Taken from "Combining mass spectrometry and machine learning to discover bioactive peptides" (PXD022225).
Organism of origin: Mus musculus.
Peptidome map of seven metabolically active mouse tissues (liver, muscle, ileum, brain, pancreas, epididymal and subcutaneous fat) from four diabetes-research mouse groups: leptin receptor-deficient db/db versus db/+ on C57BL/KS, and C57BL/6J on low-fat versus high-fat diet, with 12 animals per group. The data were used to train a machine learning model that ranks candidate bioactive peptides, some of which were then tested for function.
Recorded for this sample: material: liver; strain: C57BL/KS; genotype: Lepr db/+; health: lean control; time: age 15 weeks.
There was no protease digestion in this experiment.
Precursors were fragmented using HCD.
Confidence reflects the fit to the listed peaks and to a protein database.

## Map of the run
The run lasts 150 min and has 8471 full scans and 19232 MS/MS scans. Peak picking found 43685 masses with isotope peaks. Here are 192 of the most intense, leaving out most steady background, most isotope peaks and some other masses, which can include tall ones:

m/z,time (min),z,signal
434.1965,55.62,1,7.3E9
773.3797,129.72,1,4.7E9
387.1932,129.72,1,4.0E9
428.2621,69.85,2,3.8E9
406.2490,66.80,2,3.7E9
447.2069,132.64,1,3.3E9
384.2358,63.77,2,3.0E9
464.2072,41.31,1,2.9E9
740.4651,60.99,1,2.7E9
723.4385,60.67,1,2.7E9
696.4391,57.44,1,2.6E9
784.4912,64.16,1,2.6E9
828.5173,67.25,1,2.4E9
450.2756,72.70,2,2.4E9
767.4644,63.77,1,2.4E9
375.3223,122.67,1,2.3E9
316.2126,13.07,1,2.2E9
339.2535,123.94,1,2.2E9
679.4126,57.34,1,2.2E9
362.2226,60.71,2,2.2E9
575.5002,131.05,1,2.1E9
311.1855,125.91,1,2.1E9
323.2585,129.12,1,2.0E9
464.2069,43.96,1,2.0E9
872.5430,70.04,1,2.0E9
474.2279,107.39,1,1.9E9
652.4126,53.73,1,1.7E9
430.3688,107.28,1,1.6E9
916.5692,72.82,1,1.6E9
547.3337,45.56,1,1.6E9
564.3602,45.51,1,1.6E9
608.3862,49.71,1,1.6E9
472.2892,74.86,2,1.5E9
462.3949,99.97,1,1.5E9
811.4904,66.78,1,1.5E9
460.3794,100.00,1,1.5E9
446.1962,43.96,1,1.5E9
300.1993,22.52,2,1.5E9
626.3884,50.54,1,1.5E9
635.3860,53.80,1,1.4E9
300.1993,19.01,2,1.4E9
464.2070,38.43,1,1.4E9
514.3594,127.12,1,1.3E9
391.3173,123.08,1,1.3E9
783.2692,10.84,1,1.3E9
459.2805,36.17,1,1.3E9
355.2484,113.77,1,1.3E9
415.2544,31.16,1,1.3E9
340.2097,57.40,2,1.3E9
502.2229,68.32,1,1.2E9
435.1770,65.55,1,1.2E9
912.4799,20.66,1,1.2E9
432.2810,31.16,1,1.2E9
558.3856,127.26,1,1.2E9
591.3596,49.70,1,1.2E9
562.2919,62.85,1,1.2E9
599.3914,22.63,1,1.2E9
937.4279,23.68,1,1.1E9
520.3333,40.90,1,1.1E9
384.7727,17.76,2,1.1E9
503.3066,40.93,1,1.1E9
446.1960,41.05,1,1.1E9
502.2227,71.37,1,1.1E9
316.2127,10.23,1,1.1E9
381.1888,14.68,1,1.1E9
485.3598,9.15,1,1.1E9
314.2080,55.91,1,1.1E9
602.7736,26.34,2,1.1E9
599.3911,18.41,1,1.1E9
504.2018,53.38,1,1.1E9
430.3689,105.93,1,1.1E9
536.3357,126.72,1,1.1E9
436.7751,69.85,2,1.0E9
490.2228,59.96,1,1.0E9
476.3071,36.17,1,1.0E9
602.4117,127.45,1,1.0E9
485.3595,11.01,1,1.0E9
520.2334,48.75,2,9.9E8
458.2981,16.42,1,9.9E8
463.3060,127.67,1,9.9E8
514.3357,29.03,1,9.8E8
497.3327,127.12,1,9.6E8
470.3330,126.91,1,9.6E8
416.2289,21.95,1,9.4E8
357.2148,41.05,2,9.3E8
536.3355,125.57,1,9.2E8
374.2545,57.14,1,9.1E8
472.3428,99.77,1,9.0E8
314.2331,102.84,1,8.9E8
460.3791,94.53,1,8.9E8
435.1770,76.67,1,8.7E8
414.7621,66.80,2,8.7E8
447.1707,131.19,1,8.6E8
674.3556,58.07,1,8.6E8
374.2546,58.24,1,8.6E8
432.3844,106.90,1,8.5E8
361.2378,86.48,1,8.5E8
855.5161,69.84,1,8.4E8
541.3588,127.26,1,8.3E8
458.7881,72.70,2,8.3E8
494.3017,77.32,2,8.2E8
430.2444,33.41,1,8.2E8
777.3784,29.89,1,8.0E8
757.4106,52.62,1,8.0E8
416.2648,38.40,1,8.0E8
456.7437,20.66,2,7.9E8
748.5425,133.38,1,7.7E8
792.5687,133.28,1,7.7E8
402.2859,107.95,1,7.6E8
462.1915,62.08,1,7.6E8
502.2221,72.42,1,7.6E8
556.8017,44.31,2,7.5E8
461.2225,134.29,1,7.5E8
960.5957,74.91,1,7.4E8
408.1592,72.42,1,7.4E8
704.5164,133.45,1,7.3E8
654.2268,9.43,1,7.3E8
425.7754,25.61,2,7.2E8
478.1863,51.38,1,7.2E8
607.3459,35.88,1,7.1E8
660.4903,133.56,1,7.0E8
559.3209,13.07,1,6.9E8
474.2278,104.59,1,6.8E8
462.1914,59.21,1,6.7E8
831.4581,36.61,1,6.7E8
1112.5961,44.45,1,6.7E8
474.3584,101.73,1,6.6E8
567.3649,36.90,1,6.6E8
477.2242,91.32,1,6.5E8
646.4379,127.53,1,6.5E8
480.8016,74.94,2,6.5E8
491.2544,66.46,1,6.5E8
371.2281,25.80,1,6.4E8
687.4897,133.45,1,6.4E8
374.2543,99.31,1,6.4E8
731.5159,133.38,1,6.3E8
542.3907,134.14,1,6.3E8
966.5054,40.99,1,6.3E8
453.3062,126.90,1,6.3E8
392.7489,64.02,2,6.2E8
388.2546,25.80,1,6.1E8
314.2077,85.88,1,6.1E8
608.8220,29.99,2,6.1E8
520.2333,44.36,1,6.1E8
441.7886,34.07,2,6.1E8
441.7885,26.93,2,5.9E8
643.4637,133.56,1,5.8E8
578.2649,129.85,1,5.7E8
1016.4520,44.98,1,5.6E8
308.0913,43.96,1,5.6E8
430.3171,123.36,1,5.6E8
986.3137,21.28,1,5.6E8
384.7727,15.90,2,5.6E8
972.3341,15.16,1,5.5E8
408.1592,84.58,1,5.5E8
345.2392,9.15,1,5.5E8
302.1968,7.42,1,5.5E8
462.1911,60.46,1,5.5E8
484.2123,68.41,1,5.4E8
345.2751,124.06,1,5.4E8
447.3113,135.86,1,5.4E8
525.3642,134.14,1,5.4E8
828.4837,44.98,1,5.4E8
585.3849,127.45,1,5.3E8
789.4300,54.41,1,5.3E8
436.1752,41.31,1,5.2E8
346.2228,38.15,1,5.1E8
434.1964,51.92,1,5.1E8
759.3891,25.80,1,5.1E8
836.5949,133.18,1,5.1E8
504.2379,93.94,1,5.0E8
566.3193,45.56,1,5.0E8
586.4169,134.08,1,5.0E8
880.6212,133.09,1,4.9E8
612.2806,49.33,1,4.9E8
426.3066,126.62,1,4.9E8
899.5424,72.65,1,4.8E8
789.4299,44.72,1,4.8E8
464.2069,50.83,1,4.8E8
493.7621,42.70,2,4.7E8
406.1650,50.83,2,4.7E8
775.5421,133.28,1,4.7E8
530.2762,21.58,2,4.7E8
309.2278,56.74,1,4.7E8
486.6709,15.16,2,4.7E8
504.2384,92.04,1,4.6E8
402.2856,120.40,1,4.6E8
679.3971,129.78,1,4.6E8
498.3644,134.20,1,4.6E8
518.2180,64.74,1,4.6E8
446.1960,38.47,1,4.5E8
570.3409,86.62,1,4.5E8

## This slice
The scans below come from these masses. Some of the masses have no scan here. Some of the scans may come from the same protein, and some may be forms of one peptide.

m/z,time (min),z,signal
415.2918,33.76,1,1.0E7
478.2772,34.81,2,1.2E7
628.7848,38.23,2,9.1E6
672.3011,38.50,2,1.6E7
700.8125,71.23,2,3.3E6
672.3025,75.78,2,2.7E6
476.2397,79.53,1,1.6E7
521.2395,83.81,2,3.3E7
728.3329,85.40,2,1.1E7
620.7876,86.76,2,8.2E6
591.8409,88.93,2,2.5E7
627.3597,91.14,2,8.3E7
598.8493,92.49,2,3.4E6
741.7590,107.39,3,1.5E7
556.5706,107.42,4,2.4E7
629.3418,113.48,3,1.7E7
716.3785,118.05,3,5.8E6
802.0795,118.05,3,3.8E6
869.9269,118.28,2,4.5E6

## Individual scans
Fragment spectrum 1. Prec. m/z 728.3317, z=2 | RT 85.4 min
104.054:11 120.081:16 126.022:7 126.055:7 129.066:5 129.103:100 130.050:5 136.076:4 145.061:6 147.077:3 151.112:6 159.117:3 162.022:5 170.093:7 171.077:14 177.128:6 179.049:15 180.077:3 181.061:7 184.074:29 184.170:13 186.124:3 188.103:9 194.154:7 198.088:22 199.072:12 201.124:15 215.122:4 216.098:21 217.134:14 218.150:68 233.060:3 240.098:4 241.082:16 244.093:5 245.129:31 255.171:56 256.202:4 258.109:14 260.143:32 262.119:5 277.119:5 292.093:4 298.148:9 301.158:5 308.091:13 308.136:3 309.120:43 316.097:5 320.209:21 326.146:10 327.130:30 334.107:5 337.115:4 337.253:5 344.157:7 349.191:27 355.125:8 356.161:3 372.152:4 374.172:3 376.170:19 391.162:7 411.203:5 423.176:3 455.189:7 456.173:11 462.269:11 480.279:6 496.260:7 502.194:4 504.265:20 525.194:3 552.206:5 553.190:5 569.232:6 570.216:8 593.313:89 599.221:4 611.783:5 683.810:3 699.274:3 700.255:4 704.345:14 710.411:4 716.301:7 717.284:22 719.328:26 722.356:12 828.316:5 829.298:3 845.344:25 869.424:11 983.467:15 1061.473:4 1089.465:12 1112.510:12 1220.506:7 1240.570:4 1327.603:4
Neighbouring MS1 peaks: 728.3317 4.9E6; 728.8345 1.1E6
Peaks accounted for: 218.150 [y2 +KA] | 349.191 [y3 +M] | 496.260 [y4 +F] | 593.313 [y5 +P] | 722.356 [y6 +E] | 869.424 [y7 +F] | 983.467 [y8 +N] | 1112.510 [y9 +E] | 1240.570 [y10 +Q] | 1327.603 [y11 +S] | 216.098 [b2 +QS] | 344.157 [b3 +Q] | 683.810 [b11(2+)] | 201.124 [y2-NH3] | 704.345 [y6-H2O] | 611.783 [y10-H2O(2+)] | 198.088 [b2-H2O] | 199.072 [b2-NH3] | 326.146 [b3-H2O] | 327.130 [b3-NH3] | 455.189 [b4-H2O] | 456.173 [b4-NH3] | 569.232 [b5-H2O] | 570.216 [b5-NH3] | 716.301 [b6-H2O] | 717.284 [b6-NH3] | 845.344 [b7-H2O] | 1089.465 [b9-H2O] | 1220.506 [b10-H2O] | 188.103 [a2] | 719.328 [precursor-H2O(2+)] | 217.134 [internal-PF-CO] | 240.098 [internal-QE-H2O] | 244.093 [internal-EN] | 245.129 [internal-PF] | 258.109 [internal-QE] | 260.143 [internal-MK] | 262.119 [internal-NF] | 277.119 [internal-FE] | 356.161 [internal-FEP-H2O] | 372.152 [internal-QEN] | 374.172 [internal-FEP] | 376.170 [internal-PFM] | 391.162 [internal-ENF] | 504.265 [internal-PFMK] | 104.054 [imm(M)] | 120.081 [imm(F)]
Possible identities:
- QSQENFEPFMKA (confident, 99%)
Protein: Fatty acid-binding protein, liver (Fabp1, P12710)

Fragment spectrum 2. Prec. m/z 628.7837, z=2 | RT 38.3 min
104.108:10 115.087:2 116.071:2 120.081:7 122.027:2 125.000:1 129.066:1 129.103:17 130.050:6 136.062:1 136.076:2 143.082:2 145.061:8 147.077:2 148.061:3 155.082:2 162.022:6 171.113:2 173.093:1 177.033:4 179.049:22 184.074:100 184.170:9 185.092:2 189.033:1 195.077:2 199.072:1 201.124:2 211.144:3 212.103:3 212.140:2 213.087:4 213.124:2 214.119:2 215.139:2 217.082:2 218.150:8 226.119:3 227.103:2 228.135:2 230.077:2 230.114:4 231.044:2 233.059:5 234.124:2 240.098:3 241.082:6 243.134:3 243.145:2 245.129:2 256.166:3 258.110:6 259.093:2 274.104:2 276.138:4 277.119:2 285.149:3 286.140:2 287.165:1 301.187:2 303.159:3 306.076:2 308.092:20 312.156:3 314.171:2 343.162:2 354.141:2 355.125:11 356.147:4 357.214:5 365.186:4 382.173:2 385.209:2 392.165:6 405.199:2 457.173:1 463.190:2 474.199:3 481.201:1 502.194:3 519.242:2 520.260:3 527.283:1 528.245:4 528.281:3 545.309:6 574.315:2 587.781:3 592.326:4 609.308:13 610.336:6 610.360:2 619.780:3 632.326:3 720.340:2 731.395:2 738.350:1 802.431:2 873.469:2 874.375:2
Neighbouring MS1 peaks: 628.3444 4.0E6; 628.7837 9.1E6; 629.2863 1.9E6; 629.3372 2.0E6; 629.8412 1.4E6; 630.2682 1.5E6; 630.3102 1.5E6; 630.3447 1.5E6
Peaks accounted for: 218.150 [y2 +KA] | 365.186 [y3 +M(ox)] | 609.308 [y5 +PF] | 738.350 [y6 +E] | 258.110 [b2 +QE] | 201.124 [y2-NH3] | 301.187 [y3-CH4SO] | 545.309 [y5-CH4SO] | 720.340 [y6-H2O] | 240.098 [b2-H2O] | 241.082 [b2-NH3] | 354.141 [b3-H2O] | 355.125 [b3-NH3] | 502.194 [b4-NH3] | 874.375 [b7-H2O] | 230.114 [a2] | 619.780 [precursor-H2O(2+)] | 120.081 [imm(F)]
Possible identities:
- QENFEPFM(ox)KA (confident, 99%)
Protein: Fatty acid-binding protein, liver (Fabp1, P12710)

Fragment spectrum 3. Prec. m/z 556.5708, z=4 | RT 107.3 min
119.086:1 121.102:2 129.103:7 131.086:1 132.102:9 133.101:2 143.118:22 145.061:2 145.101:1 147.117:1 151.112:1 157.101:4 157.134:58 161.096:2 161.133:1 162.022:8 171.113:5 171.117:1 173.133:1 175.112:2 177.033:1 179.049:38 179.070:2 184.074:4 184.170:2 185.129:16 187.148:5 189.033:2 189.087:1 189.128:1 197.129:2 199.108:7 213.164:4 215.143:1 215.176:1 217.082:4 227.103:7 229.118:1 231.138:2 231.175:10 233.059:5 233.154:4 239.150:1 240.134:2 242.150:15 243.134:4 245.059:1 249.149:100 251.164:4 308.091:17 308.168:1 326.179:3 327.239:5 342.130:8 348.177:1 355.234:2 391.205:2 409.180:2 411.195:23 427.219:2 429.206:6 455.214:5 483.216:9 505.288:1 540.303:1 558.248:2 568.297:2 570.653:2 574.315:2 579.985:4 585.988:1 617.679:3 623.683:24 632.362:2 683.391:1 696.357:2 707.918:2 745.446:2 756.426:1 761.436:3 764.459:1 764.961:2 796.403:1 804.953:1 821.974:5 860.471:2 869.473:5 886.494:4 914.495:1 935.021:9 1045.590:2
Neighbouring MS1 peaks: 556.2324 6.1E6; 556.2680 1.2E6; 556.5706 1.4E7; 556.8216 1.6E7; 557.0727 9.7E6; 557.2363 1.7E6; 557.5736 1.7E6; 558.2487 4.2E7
Peaks accounted for: 132.102 [y1 +I] | 348.177 [y3 +SE] | 632.362 [y6 +KGV] | 745.446 [y7 +I] | 860.471 [y8 +D] | 1045.590 [y10 +GK] | 707.918 [y13(2+) +IQK] | 764.459 [y14(2+) +L] | 821.974 [y15(2+) +D] | 886.494 [y16(2+) +E] | 935.021 [y17(2+) +P] | 623.683 [y17(3+)] | 185.129 [b2 +AI] | 242.150 [b3 +G] | 355.234 [b4 +L] | 696.357 [b7 +PED] | 243.134 [y2-H2O] | 308.168 [y6-NH3(2+)] | 157.134 [a2] | 327.239 [a4] | 342.130 [internal-PED] | 455.214 [internal-LPED] | 568.297 [internal-PEDLI] | 764.961 [y14(2+) iso1]
Possible identities:
- AIGLPEDLIQKGKDIKGVSEI (confident, 99%)
Protein: Fatty acid-binding protein, liver (Fabp1, P12710)

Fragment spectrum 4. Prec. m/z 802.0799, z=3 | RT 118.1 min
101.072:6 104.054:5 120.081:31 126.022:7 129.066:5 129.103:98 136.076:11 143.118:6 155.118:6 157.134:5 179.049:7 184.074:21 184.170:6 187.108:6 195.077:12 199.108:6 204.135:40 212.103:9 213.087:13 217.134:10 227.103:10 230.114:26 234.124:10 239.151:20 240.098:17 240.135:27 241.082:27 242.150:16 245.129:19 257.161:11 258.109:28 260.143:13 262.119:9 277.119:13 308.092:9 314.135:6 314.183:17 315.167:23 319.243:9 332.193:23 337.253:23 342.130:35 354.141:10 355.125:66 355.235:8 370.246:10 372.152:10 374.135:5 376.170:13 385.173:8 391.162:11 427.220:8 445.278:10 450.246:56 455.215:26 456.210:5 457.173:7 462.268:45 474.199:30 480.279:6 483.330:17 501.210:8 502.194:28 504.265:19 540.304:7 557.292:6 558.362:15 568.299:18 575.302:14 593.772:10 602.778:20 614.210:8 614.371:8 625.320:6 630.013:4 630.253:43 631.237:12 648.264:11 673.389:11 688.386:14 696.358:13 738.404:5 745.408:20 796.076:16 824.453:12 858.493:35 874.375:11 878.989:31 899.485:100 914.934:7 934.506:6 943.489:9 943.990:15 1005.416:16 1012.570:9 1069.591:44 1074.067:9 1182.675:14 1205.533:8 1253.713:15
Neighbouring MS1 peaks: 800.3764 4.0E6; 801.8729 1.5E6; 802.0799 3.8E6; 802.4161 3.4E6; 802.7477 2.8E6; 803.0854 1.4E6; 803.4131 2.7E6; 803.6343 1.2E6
Peaks accounted for: 204.135 [y2 +KG] | 332.193 [y3 +Q] | 445.278 [y4 +I] | 558.362 [y5 +L] | 673.389 [y6 +D] | 899.485 [y8 +PE] | 450.246 [y8(2+)] | 1012.570 [y9 +L] | 1069.591 [y10 +G] | 1182.675 [y11 +I] | 1253.713 [y12 +A] | 878.989 [y16(2+)] | 1074.067 [y19(2+) +NFE] | 258.109 [b2 +QE] | 372.152 [b3 +N] | 648.264 [b5 +FE] | 187.108 [y2-NH3] | 314.183 [y3-H2O] | 315.167 [y3-NH3] | 934.506 [y17-H2O(2+)] | 240.098 [b2-H2O] | 241.082 [b2-NH3] | 354.141 [b3-H2O] | 355.125 [b3-NH3] | 501.210 [b4-H2O] | 502.194 [b4-NH3] | 630.253 [b5-H2O] | 631.237 [b5-NH3] | 874.375 [b7-H2O] | 1005.416 [b8-H2O] | 1205.533 [b10-NH3] | 602.778 [b10-H2O(2+)] | 914.934 [b16-H2O(2+)] | 101.072 [a1] | 230.114 [a2] | 796.076 [precursor-H2O(3+)] | 199.108 [internal-EP-CO] | 217.134 [internal-PF-CO] | 227.103 [internal-EP] | 234.124 [internal-NF-CO] | 242.150 [internal-IQ] | 245.129 [internal-PF] | 257.161 [internal-QK] | 260.143 [internal-MK] | 262.119 [internal-NF] | 277.119 [internal-FE] | 342.130 [internal-PED] | 355.235 [internal-LIQ] | 370.246 [internal-IQK] | 376.170 [internal-PFM] | 391.162 [internal-ENF] | 455.215 [internal-LPED] | 483.330 [internal-LIQK] | 504.265 [internal-PFMK] | 568.299 [internal-PEDLI] | 575.302 [internal-PFMKA] | 688.386 [internal-PFMKAI] | 696.358 [internal-PEDLIQ] | 104.054 [imm(M)] | 120.081 [imm(F)]
Possible identities:
- QENFEPFMKAIGLPEDLIQKG (confident, 99%)
Protein: Fatty acid-binding protein, liver (Fabp1, P12710)

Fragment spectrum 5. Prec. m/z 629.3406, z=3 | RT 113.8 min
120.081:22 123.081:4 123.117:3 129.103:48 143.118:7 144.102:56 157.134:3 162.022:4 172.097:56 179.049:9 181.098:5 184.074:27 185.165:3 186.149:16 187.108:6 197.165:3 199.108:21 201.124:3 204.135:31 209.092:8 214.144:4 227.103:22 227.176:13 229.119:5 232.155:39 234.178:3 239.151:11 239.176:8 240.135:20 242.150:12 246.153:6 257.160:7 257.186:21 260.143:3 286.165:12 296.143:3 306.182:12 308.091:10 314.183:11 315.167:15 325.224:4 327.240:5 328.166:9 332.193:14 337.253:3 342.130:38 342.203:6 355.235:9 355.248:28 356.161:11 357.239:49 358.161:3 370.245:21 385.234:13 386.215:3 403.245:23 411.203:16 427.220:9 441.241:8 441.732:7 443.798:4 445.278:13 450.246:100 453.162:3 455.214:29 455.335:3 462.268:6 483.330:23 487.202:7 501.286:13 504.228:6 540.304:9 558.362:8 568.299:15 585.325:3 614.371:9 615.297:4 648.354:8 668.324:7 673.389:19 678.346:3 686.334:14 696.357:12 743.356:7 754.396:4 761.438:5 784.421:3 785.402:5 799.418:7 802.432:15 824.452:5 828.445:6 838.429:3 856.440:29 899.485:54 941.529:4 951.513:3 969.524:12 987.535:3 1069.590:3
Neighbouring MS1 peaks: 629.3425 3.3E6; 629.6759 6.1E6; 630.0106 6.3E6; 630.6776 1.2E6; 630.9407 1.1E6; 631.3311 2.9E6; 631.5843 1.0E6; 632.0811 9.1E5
Compared with scan 4, the neutral mass is about 518.22 Da lighter. The peaks in common include scan 4's y2, y3, y4, y5, y6, y8, y8(2+) and y10.
Peaks accounted for: 204.135 [y2 +KG] | 332.193 [y3 +Q] | 445.278 [y4 +I] | 558.362 [y5 +L] | 673.389 [y6 +D] | 802.432 [y7 +E] | 899.485 [y8 +P] | 450.246 [y8(2+)] | 1069.590 [y10 +GL] | 227.103 [b2 +EP] | 987.535 [b9] | 187.108 [y2-NH3] | 314.183 [y3-H2O] | 315.167 [y3-NH3] | 784.421 [y7-H2O] | 785.402 [y7-NH3] | 441.241 [y8-H2O(2+)] | 441.732 [y8-NH3(2+)] | 209.092 [b2-H2O] | 356.161 [b3-H2O] | 487.202 [b4-H2O] | 615.297 [b5-H2O] | 686.334 [b6-H2O] | 799.418 [b7-H2O] | 856.440 [b8-H2O] | 969.524 [b9-H2O] | 199.108 [a2] | 242.150 [internal-AIG] | 342.130 [internal-PED] | 342.203 [internal-DLI] | 355.235 [internal-LIQ] | 358.161 [internal-EDL] | 370.245 [internal-IQK] | 455.214 [internal-LPED] | 483.330 [internal-LIQK] | 568.299 [internal-PEDLI] | 696.357 [internal-PEDLIQ] | 120.081 [imm(F)]
Possible identities:
- EPFMKAIGLPEDLIQKG (confident, 99%)
Protein: Fatty acid-binding protein, liver (Fabp1, P12710)

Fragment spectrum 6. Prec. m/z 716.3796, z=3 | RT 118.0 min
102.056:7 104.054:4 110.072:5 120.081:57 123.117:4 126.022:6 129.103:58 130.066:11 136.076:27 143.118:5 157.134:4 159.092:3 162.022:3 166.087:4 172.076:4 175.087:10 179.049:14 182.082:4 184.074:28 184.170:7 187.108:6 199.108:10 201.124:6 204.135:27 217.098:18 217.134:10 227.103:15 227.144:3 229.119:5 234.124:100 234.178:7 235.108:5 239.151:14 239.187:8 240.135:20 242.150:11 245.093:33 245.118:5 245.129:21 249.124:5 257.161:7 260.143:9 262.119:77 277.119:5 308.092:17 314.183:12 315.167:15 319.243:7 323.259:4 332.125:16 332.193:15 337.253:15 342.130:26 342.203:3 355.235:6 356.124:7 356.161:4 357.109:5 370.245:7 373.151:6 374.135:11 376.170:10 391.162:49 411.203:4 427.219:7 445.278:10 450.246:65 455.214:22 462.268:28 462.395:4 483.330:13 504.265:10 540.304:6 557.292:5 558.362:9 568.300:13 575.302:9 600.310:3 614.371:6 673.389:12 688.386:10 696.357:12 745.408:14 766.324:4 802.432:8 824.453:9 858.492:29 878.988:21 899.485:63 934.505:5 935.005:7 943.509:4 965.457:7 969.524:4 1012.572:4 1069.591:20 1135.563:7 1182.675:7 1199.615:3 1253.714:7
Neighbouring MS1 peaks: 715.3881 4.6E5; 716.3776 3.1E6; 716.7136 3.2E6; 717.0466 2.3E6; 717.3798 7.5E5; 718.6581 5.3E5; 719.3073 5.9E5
Relative to scan 4, this peptide measures about 257.10 Da lighter. Recurring here: that scan's y6, y8, y8(2+), y9, y10, y11, y12 and y16(2+). Shifted by that mass: that scan's b5 to 391.162 (b3 here).
Peaks accounted for: 204.135 [y2 +KG] | 332.193 [y3 +Q] | 445.278 [y4 +I] | 558.362 [y5 +L] | 673.389 [y6 +D] | 802.432 [y7 +E] | 899.485 [y8 +P] | 450.246 [y8(2+)] | 1012.572 [y9 +L] | 1069.591 [y10 +G] | 1182.675 [y11 +I] | 1253.714 [y12 +A] | 878.988 [y16(2+)] | 943.509 [y17(2+) +E] | 262.119 [b2 +NF] | 391.162 [b3 +E] | 766.324 [b6 +PFM] | 965.457 [b8 +KA] | 1135.563 [b10 +IG] | 187.108 [y2-NH3] | 314.183 [y3-H2O] | 315.167 [y3-NH3] | 934.505 [y17-H2O(2+)] | 935.005 [y17-NH3(2+)] | 245.093 [b2-NH3] | 373.151 [b3-H2O] | 374.135 [b3-NH3] | 234.124 [a2] | 199.108 [internal-EP-CO] | 201.124 [internal-DL-CO] | 217.134 [internal-PF-CO] | 227.103 [internal-EP] | 229.119 [internal-DL] | 242.150 [internal-IQ] | 245.129 [internal-PF] | 249.124 [internal-FE-CO] | 257.161 [internal-QK] | 260.143 [internal-MK] | 277.119 [internal-FE] | 342.130 [internal-PED] | 342.203 [internal-DLI] | 355.235 [internal-LIQ] | 370.245 [internal-IQK] | 376.170 [internal-PFM] | 455.214 [internal-LPED] | 483.330 [internal-LIQK] | 504.265 [internal-PFMK] | 568.300 [internal-PEDLI] | 575.302 [internal-PFMKA] | 688.386 [internal-PFMKAI] | 696.357 [internal-PEDLIQ] | 102.056 [imm(E)] | 104.054 [imm(M)] | 120.081 [imm(F)]
Possible identities:
- NFEPFMKAIGLPEDLIQKG (confident, 99%)
Protein: Fatty acid-binding protein, liver (Fabp1, P12710)

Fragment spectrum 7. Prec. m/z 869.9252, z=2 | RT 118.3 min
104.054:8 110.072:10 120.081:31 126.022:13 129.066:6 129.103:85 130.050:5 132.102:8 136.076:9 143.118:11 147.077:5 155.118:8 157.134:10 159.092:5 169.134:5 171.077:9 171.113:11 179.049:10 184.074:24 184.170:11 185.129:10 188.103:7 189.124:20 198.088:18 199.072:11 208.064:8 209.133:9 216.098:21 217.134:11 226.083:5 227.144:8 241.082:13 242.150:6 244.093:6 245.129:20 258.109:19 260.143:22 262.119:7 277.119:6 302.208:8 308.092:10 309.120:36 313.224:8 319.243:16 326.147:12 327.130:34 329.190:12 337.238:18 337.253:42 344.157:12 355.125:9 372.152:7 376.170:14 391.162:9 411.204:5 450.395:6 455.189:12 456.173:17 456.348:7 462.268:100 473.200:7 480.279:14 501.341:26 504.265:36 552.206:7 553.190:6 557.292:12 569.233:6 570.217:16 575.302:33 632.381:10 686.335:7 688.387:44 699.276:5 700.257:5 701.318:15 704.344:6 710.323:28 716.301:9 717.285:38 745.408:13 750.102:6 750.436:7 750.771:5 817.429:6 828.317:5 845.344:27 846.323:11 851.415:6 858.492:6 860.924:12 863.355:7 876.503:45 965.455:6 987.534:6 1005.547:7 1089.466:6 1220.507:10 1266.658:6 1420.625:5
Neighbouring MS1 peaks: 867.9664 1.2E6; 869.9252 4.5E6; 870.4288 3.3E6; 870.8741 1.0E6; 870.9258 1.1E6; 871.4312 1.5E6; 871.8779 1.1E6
Against scan 1, this peptide measures about 283.19 Da heavier. Shared peaks include scan 1's b2 and b3. Shifted by that mass: that scan's y2 to 501.341 (y5 here), y3 to 632.381 (y6 here), y5 to 876.503 (y8 here), y6 to 1005.547 (y9 here), y8 to 1266.658 (y11 here).
Peaks accounted for: 132.102 [y1 +L] | 189.124 [y2 +G] | 302.208 [y3 +I] | 501.341 [y5 +KA] | 632.381 [y6 +M] | 876.503 [y8 +PF] | 1005.547 [y9 +E] | 1266.658 [y11 +NF] | 216.098 [b2 +QS] | 344.157 [b3 +Q] | 473.200 [b4 +E] | 863.355 [b7 +NFE] | 171.113 [y2-H2O] | 987.534 [y9-H2O] | 198.088 [b2-H2O] | 199.072 [b2-NH3] | 326.147 [b3-H2O] | 327.130 [b3-NH3] | 455.189 [b4-H2O] | 456.173 [b4-NH3] | 569.233 [b5-H2O] | 570.217 [b5-NH3] | 716.301 [b6-H2O] | 717.285 [b6-NH3] | 845.344 [b7-H2O] | 846.323 [b7-NH3] | 1089.466 [b9-H2O] | 1220.507 [b10-H2O] | 1420.625 [b12-NH3] | 710.323 [b12-H2O(2+)] | 188.103 [a2] | 860.924 [precursor-H2O(2+)] | 242.150 [internal-AIG] | 313.224 [internal-KAI] | 372.152 [internal-QEN] | 376.170 [internal-PFM] | 391.162 [internal-ENF] | 504.265 [internal-PFMK] | 575.302 [internal-PFMKA] | 688.387 [internal-PFMKAI] | 104.054 [imm(M)] | 120.081 [imm(F)]
Possible identities:
- QSQENFEPFMKAIGL (confident, 99%)
Protein: Fatty acid-binding protein, liver (Fabp1, P12710)

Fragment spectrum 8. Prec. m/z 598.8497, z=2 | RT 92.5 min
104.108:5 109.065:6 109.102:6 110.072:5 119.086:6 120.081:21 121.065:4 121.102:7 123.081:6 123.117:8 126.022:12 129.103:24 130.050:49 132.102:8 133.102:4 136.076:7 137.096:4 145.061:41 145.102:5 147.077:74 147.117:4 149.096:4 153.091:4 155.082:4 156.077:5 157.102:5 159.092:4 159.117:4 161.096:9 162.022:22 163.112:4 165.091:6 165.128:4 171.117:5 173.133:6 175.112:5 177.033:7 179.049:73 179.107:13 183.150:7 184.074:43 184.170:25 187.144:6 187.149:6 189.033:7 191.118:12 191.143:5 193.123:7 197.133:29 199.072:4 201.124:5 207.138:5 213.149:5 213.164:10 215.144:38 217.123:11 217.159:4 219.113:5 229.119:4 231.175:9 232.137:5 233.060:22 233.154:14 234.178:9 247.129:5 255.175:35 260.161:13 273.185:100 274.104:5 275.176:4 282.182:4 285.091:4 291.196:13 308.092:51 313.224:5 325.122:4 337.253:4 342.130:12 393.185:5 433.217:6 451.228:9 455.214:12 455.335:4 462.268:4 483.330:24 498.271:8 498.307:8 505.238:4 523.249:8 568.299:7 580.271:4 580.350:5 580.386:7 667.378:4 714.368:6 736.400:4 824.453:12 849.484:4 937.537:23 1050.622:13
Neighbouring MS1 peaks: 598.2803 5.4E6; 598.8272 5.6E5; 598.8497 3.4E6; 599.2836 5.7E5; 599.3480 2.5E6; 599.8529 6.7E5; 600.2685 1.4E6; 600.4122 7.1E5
Peaks accounted for: 147.077 [y1 +Q] | 260.161 [y2 +I] | 714.368 [y6] | 313.224 [b3 +KAI] | 483.330 [b5 +GL] | 580.386 [b6 +P] | 824.453 [b8 +ED] | 937.537 [b9 +L] | 1050.622 [b10 +I] | 130.050 [y1-NH3] | 282.182 [b6-NH3(2+)] | 455.335 [a5]
Possible identities:
- KAIGLPEDLIQ (confident, 99%)
Protein: Fatty acid-binding protein, liver (Fabp1, P12710)

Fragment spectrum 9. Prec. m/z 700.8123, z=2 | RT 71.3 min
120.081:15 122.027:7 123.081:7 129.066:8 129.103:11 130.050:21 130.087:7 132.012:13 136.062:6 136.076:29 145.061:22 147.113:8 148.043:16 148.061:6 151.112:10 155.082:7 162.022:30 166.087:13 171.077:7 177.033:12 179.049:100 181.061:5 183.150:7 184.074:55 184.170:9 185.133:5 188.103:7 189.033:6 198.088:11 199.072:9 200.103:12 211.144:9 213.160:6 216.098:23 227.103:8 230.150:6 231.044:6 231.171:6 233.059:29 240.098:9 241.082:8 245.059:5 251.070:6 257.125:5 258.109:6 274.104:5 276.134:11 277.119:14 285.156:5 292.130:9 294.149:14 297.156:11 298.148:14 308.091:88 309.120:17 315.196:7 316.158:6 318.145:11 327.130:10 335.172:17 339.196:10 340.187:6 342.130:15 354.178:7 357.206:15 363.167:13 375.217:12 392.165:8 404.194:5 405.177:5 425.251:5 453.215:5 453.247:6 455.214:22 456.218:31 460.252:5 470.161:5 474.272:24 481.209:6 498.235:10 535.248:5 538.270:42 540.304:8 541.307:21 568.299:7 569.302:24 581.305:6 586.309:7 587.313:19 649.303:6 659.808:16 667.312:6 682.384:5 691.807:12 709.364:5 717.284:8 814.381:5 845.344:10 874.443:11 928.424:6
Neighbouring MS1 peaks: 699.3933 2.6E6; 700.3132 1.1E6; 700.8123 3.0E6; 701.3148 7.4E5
Relative to scan 1, the neutral mass is about 55.04 Da lighter. Recurring here: scan 1's b2. Moved by the same mass: that scan's y3 to 294.149 (y2 here), y5 to 538.270 (y4 here), y6 to 667.312 (y5 here), y7 to 814.381 (y6 here), y8 to 928.424 (y7 here).
Peaks accounted for: 147.113 [y1 +K] | 294.149 [y2 +M(ox)] | 538.270 [y4 +PF] | 667.312 [y5 +E] | 814.381 [y6 +F] | 928.424 [y7 +N] | 216.098 [b2 +QS] | 129.103 [y1-H2O] | 130.087 [y1-NH3] | 230.150 [y2-CH4SO] | 277.119 [y2-NH3] | 474.272 [y4-CH4SO] | 649.303 [y5-H2O] | 198.088 [b2-H2O] | 199.072 [b2-NH3] | 327.130 [b3-NH3] | 717.284 [b6-NH3] | 845.344 [b7-H2O] | 188.103 [a2] | 316.158 [a3] | 691.807 [precursor-H2O(2+)] | 120.081 [imm(F)]
Possible identities:
- QSQENFEPFM(ox)K (confident, 99%)
Protein: Fatty acid-binding protein, liver (Fabp1, P12710)

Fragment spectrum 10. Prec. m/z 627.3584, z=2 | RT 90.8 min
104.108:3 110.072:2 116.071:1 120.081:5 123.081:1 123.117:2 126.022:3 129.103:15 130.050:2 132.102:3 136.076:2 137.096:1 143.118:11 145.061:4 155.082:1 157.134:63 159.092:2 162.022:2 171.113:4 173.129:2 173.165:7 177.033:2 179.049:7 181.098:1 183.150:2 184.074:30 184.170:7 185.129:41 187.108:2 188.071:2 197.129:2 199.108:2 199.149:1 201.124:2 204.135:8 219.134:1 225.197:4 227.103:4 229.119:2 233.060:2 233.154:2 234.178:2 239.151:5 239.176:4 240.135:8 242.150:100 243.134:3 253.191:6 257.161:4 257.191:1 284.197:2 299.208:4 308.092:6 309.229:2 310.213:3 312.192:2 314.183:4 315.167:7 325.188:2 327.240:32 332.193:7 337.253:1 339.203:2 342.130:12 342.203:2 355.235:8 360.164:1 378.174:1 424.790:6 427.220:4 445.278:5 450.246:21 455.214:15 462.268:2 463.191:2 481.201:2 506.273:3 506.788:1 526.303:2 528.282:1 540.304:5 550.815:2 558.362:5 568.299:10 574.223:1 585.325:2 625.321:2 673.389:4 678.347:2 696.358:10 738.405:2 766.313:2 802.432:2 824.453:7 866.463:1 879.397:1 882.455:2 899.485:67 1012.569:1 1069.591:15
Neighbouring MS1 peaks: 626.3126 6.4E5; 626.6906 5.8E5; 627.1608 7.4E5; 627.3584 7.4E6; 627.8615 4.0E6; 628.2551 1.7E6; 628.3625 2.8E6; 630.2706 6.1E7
Against scan 5, the neutral mass is about 632.30 Da lighter. The peaks in common include that scan's y3, y4, y5, y6, y7, y8, y8(2+) and y10. Shifted by that mass: scan 5's b9 to 355.235 (b4 here).
Peaks accounted for: 204.135 [y2 +KG] | 332.193 [y3 +Q] | 445.278 [y4 +I] | 558.362 [y5 +L] | 673.389 [y6 +D] | 802.432 [y7 +E] | 899.485 [y8 +P] | 450.246 [y8(2+)] | 1012.569 [y9 +L] | 506.788 [y9(2+)] | 1069.591 [y10 +G] | 185.129 [b2 +AI] | 242.150 [b3 +G] | 355.235 [b4 +L] | 696.358 [b7 +PED] | 187.108 [y2-NH3] | 314.183 [y3-H2O] | 315.167 [y3-NH3] | 882.455 [y8-NH3] | 678.347 [b7-H2O] | 157.134 [a2] | 327.240 [a4] | 143.118 [internal-IG-CO] | 171.113 [internal-IG] | 199.108 [internal-PE-CO] | 201.124 [internal-DL-CO] | 227.103 [internal-PE] | 229.119 [internal-DL] | 257.161 [internal-QK] | 284.197 [internal-IGL] | 342.130 [internal-PED] | 342.203 [internal-DLI] | 455.214 [internal-LPED] | 568.299 [internal-PEDLI]
Possible identities:
- AIGLPEDLIQKG (confident, 99%)
Protein: Fatty acid-binding protein, liver (Fabp1, P12710)

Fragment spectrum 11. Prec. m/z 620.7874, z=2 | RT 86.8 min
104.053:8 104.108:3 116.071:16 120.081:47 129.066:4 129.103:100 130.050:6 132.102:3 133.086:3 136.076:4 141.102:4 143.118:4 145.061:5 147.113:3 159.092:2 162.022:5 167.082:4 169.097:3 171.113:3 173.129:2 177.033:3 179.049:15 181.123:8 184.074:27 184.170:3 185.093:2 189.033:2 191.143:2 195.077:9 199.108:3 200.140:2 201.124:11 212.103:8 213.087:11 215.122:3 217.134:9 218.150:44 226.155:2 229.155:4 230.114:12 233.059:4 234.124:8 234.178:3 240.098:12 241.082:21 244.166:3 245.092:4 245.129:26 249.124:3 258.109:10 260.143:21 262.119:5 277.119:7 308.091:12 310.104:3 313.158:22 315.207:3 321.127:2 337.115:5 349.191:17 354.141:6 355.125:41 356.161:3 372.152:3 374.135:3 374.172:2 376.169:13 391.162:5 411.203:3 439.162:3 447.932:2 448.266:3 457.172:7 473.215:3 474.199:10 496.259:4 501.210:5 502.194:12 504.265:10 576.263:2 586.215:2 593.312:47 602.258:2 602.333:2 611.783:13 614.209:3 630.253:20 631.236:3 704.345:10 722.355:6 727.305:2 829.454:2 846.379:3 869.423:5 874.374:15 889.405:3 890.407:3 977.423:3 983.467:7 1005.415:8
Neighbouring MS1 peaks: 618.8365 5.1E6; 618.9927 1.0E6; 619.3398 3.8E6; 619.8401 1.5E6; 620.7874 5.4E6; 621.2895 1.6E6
Against scan 2, the neutral mass is about 15.99 Da lighter. Shared peaks include that scan's b2 and y2. Shifted by that mass: that scan's y3 to 349.191, y5 to 593.312, y6 to 722.355.
Peaks accounted for: 218.150 [y2 +KA] | 349.191 [y3 +M] | 496.259 [y4 +F] | 593.312 [y5 +P] | 722.355 [y6 +E] | 869.423 [y7 +F] | 983.467 [y8 +N] | 258.109 [b2 +QE] | 372.152 [b3 +N] | 576.263 [b9(2+)] | 200.140 [y2-H2O] | 201.124 [y2-NH3] | 704.345 [y6-H2O] | 240.098 [b2-H2O] | 241.082 [b2-NH3] | 354.141 [b3-H2O] | 355.125 [b3-NH3] | 501.210 [b4-H2O] | 502.194 [b4-NH3] | 630.253 [b5-H2O] | 631.236 [b5-NH3] | 727.305 [b6-H2O] | 874.374 [b7-H2O] | 1005.415 [b8-H2O] | 230.114 [a2] | 611.783 [precursor-H2O(2+)] | 217.134 [internal-PF-CO] | 234.124 [internal-NF-CO] | 245.129 [internal-PF] | 249.124 [internal-FE-CO] | 260.143 [internal-MK] | 262.119 [internal-NF] | 277.119 [internal-FE] | 356.161 [internal-FEP-H2O] | 374.172 [internal-FEP] | 376.169 [internal-PFM] | 391.162 [internal-ENF] | 504.265 [internal-PFMK] | 104.053 [imm(M)] | 120.081 [imm(F)]
Possible identities:
- QENFEPFMKA (confident, 99%)
Protein: Fatty acid-binding protein, liver (Fabp1, P12710)

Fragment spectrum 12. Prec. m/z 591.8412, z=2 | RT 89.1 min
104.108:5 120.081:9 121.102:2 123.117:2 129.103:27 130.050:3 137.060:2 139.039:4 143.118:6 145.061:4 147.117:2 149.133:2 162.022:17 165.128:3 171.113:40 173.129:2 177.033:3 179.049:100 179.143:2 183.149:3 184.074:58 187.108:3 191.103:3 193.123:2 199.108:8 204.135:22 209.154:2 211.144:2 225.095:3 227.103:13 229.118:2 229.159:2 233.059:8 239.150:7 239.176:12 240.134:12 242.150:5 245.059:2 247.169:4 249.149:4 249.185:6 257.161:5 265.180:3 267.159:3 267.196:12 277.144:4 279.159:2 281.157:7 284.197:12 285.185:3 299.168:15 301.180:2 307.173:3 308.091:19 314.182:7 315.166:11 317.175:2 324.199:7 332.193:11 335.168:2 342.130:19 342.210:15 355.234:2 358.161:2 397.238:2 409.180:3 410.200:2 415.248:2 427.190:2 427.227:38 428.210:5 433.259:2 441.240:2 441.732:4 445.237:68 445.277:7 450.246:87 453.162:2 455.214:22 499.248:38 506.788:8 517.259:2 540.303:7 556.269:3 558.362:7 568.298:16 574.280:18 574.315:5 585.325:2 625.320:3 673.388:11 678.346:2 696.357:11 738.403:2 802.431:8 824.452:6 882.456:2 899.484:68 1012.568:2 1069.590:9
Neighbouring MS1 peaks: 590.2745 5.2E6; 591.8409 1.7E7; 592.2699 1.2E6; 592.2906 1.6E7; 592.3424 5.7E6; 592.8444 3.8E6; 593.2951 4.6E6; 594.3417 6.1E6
Against scan 10, the neutral mass is about 71.03 Da lighter. Shared peaks include that scan's y5, y6, y7, y8, y8(2+), y9, y9(2+) and y10. Shifted by that mass: scan 10's b3 to 171.113 (b2 here), b4 to 284.197 (b3 here), b7 to 625.320 (b6 here).
Peaks accounted for: 204.135 [y2 +KG] | 332.193 [y3 +Q] | 445.277 [y4 +I] | 558.362 [y5 +L] | 673.388 [y6 +D] | 802.431 [y7 +E] | 899.484 [y8 +P] | 450.246 [y8(2+)] | 1012.568 [y9 +L] | 506.788 [y9(2+)] | 1069.590 [y10 +G] | 171.113 [b2 +IG] | 284.197 [b3 +L] | 625.320 [b6 +PED] | 738.403 [b7 +L] | 187.108 [y2-NH3] | 314.182 [y3-H2O] | 315.166 [y3-NH3] | 882.456 [y8-NH3] | 441.240 [y8-H2O(2+)] | 441.732 [y8-NH3(2+)] | 143.118 [a2] | 342.130 [internal-PED] | 355.234 [internal-LIQ] | 358.161 [internal-EDL] | 455.214 [internal-LPED] | 568.298 [internal-PEDLI] | 696.357 [internal-PEDLIQ]
Possible identities:
- IGLPEDLIQKG (confident, 99%)
Protein: Fatty acid-binding protein, liver (Fabp1, P12710)

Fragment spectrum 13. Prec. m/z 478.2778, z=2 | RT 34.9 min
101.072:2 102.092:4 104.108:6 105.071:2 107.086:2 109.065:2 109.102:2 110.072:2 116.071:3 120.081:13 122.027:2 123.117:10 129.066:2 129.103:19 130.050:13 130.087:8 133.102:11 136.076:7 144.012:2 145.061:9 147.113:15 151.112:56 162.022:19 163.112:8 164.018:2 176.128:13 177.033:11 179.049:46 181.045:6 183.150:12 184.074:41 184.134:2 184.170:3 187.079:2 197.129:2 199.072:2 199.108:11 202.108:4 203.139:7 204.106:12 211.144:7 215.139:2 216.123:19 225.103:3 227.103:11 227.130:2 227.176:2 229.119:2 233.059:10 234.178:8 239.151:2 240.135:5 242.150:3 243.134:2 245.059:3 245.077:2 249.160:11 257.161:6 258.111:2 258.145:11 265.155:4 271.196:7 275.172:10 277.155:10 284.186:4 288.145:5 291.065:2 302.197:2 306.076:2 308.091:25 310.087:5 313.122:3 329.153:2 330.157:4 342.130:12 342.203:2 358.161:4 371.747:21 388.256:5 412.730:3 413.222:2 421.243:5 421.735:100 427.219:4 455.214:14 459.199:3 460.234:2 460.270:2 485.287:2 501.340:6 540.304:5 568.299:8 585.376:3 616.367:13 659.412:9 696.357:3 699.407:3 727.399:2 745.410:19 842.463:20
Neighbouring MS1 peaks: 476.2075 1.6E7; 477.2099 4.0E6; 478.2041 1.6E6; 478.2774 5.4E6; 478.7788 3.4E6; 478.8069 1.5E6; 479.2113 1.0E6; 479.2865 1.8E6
Peaks accounted for: 147.113 [y1 +K] | 275.172 [y2 +Q] | 388.256 [y3 +I] | 501.340 [y4 +L] | 616.367 [y5 +D] | 745.410 [y6 +E] | 842.463 [y7 +P] | 421.735 [y7(2+)] | 211.144 [b2 +LP] | 455.214 [b4 +ED] | 568.299 [b5 +L] | 129.103 [y1-H2O] | 130.087 [y1-NH3] | 257.161 [y2-H2O] | 258.145 [y2-NH3] | 727.399 [y6-H2O] | 412.730 [y7-H2O(2+)] | 413.222 [y7-NH3(2+)] | 183.150 [a2] | 427.219 [a4] | 540.304 [a5] | 342.130 [internal-PED] | 342.203 [internal-DLI] | 358.161 [internal-EDL] | 696.357 [internal-PEDLIQ] | 101.072 [imm(Q)]
Possible identities:
- LPEDLIQK (confident, 99%)
Protein: Fatty acid-binding protein, liver (Fabp1, P12710)

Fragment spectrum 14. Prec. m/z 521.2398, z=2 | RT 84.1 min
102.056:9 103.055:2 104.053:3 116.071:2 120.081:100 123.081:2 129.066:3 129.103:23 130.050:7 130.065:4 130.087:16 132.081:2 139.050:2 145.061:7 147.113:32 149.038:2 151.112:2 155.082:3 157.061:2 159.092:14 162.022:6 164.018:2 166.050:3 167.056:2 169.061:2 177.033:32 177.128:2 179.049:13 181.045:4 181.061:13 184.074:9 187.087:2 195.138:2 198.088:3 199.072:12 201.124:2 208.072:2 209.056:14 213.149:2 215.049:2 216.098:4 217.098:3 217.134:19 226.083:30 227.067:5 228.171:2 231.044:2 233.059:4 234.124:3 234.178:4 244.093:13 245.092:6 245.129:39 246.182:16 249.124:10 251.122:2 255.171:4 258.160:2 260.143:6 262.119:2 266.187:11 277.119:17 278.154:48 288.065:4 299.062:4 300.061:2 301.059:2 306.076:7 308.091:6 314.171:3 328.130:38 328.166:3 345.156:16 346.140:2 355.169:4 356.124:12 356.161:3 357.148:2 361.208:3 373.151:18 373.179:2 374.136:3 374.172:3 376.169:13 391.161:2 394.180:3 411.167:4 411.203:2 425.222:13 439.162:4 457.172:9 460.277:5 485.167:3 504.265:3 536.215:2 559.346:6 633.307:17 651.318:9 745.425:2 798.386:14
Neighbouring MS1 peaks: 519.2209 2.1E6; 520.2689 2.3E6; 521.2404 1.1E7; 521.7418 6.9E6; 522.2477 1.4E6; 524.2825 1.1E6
Peaks accounted for: 147.113 [y1 +K] | 278.154 [y2 +M] | 425.222 [y3 +F] | 651.318 [y5 +EP] | 798.386 [y6 +F] | 244.093 [b2 +EN] | 391.161 [b3 +F] | 129.103 [y1-H2O] | 130.087 [y1-NH3] | 260.143 [y2-H2O] | 504.265 [y4-H2O] | 633.307 [y5-H2O] | 226.083 [b2-H2O] | 227.067 [b2-NH3] | 373.151 [b3-H2O] | 374.136 [b3-NH3] | 102.056 [a1] | 216.098 [a2] | 356.161 [internal-FEP-H2O] | 374.172 [internal-FEP] | 376.169 [internal-PFM] | 104.053 [imm(M)] | 120.081 [imm(F)]
Possible identities:
- ENFEPFMK (confident, 99%)
Protein: Fatty acid-binding protein, liver (Fabp1, P12710)

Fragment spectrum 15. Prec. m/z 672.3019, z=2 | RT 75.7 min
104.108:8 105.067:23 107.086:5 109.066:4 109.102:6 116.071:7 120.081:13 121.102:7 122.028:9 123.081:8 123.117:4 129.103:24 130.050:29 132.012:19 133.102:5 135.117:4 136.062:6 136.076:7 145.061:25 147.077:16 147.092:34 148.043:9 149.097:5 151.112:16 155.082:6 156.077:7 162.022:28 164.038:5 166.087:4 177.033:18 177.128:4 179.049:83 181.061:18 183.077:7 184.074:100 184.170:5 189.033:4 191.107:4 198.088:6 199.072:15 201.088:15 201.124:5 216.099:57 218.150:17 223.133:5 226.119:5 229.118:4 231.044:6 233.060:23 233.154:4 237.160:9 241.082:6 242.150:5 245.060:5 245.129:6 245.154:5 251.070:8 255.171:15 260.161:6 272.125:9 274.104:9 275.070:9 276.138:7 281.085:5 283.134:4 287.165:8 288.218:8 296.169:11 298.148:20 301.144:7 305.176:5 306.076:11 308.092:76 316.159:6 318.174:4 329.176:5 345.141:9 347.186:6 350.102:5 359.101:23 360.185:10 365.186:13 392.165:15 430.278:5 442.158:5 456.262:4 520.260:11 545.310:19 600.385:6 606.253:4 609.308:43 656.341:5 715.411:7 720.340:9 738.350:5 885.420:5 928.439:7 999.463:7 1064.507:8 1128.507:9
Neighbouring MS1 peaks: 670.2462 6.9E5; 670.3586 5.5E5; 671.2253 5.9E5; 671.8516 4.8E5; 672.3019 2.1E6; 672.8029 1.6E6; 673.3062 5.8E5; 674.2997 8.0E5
Relative to scan 2, the neutral mass is about 87.04 Da heavier. Shared peaks include that scan's y2, y3, y5 and y6. Moved by the same mass: that scan's b2 to 345.141 (b3 here).
Peaks accounted for: 218.150 [y2 +KA] | 365.186 [y3 +M(ox)] | 609.308 [y5 +PF] | 738.350 [y6 +E] | 885.420 [y7 +F] | 999.463 [y8 +N] | 1128.507 [y9 +E] | 216.099 [b2 +SQ] | 345.141 [b3 +E] | 606.253 [b5 +NF] | 201.124 [y2-NH3] | 545.310 [y5-CH4SO] | 720.340 [y6-H2O] | 1064.507 [y9-CH4SO] | 198.088 [b2-H2O] | 199.072 [b2-NH3] | 442.158 [b4-NH3] | 120.081 [imm(F)]
Possible identities:
- SQENFEPFM(ox)KA (confident, 99%)
Protein: Fatty acid-binding protein, liver (Fabp1, P12710)

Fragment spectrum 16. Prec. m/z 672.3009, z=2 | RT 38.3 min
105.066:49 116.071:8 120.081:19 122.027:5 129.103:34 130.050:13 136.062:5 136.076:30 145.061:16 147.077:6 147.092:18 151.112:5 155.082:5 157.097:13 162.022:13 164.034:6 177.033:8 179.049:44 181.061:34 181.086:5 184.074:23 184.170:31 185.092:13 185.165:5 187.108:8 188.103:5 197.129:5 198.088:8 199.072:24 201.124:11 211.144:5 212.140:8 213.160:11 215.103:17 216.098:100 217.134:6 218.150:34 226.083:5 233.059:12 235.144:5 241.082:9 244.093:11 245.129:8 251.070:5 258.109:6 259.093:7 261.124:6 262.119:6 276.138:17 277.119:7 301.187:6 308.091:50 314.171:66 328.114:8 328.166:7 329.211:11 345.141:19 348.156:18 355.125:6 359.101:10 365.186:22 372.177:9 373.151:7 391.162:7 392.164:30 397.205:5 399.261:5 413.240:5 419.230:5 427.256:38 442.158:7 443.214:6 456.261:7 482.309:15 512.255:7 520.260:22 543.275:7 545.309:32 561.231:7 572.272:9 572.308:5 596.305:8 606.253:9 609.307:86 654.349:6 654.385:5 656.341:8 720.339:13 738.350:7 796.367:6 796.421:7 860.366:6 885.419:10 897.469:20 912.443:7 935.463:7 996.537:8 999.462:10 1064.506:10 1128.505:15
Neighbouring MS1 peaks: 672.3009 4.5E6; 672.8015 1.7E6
The same precursor as scan 15, but 37 min earlier. The peaks in common include that scan's b5, y2, y3, y5, y6, y7, y8 and y9.
Peaks accounted for: 218.150 [y2 +KA] | 365.186 [y3 +M(ox)] | 512.255 [y4 +F] | 609.307 [y5 +P] | 738.350 [y6 +E] | 885.419 [y7 +F] | 443.214 [y7(2+)] | 999.462 [y8 +N] | 1128.505 [y9 +E] | 216.098 [b2 +SQ] | 345.141 [b3 +E] | 606.253 [b5 +NF] | 201.124 [y2-NH3] | 301.187 [y3-CH4SO] | 348.156 [y3-NH3] | 545.309 [y5-CH4SO] | 720.339 [y6-H2O] | 935.463 [y8-CH4SO] | 1064.506 [y9-CH4SO] | 198.088 [b2-H2O] | 199.072 [b2-NH3] | 328.114 [b3-NH3] | 442.158 [b4-NH3] | 188.103 [a2] | 373.151 [internal-ENF-H2O] | 391.162 [internal-ENF] | 392.164 [internal-PFM(ox)] | 520.260 [internal-PFM(ox)K] | 120.081 [imm(F)]
Possible identities:
- SQENFEPFM(ox)KA (confident, 99%)
Protein: Fatty acid-binding protein, liver (Fabp1, P12710)

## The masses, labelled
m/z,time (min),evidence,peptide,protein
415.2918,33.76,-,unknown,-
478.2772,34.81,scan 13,LPEDLIQK,Fabp1
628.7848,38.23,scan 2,QENFEPFM(ox)KA,Fabp1
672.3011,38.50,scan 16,SQENFEPFM(ox)KA,Fabp1
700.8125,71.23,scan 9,QSQENFEPFM(ox)K,Fabp1
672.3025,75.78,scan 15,SQENFEPFM(ox)KA,Fabp1
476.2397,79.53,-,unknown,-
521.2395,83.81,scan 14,ENFEPFMK,Fabp1
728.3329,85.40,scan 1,QSQENFEPFMKA,Fabp1
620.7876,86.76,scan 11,QENFEPFMKA,Fabp1
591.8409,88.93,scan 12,IGLPEDLIQKG,Fabp1
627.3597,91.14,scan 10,AIGLPEDLIQKG,Fabp1
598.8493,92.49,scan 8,KAIGLPEDLIQ,Fabp1
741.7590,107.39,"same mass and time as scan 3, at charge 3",AIGLPEDLIQKGKDIKGVSEI,Fabp1
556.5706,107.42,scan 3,AIGLPEDLIQKGKDIKGVSEI,Fabp1
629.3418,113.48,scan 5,EPFMKAIGLPEDLIQKG,Fabp1
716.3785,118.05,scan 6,NFEPFMKAIGLPEDLIQKG,Fabp1
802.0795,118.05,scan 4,QENFEPFMKAIGLPEDLIQKG,Fabp1
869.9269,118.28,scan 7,QSQENFEPFMKAIGL,Fabp1

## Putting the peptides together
- Scans 1, 2, 3, 4, 5, 6, 7, 8, 9, 10, 11, 12, 13, 14, 15 and 16: 14 peptides of Fatty acid-binding protein, liver (Fabp1, P12710). These scans cover residues 10-41 of its 127 residues.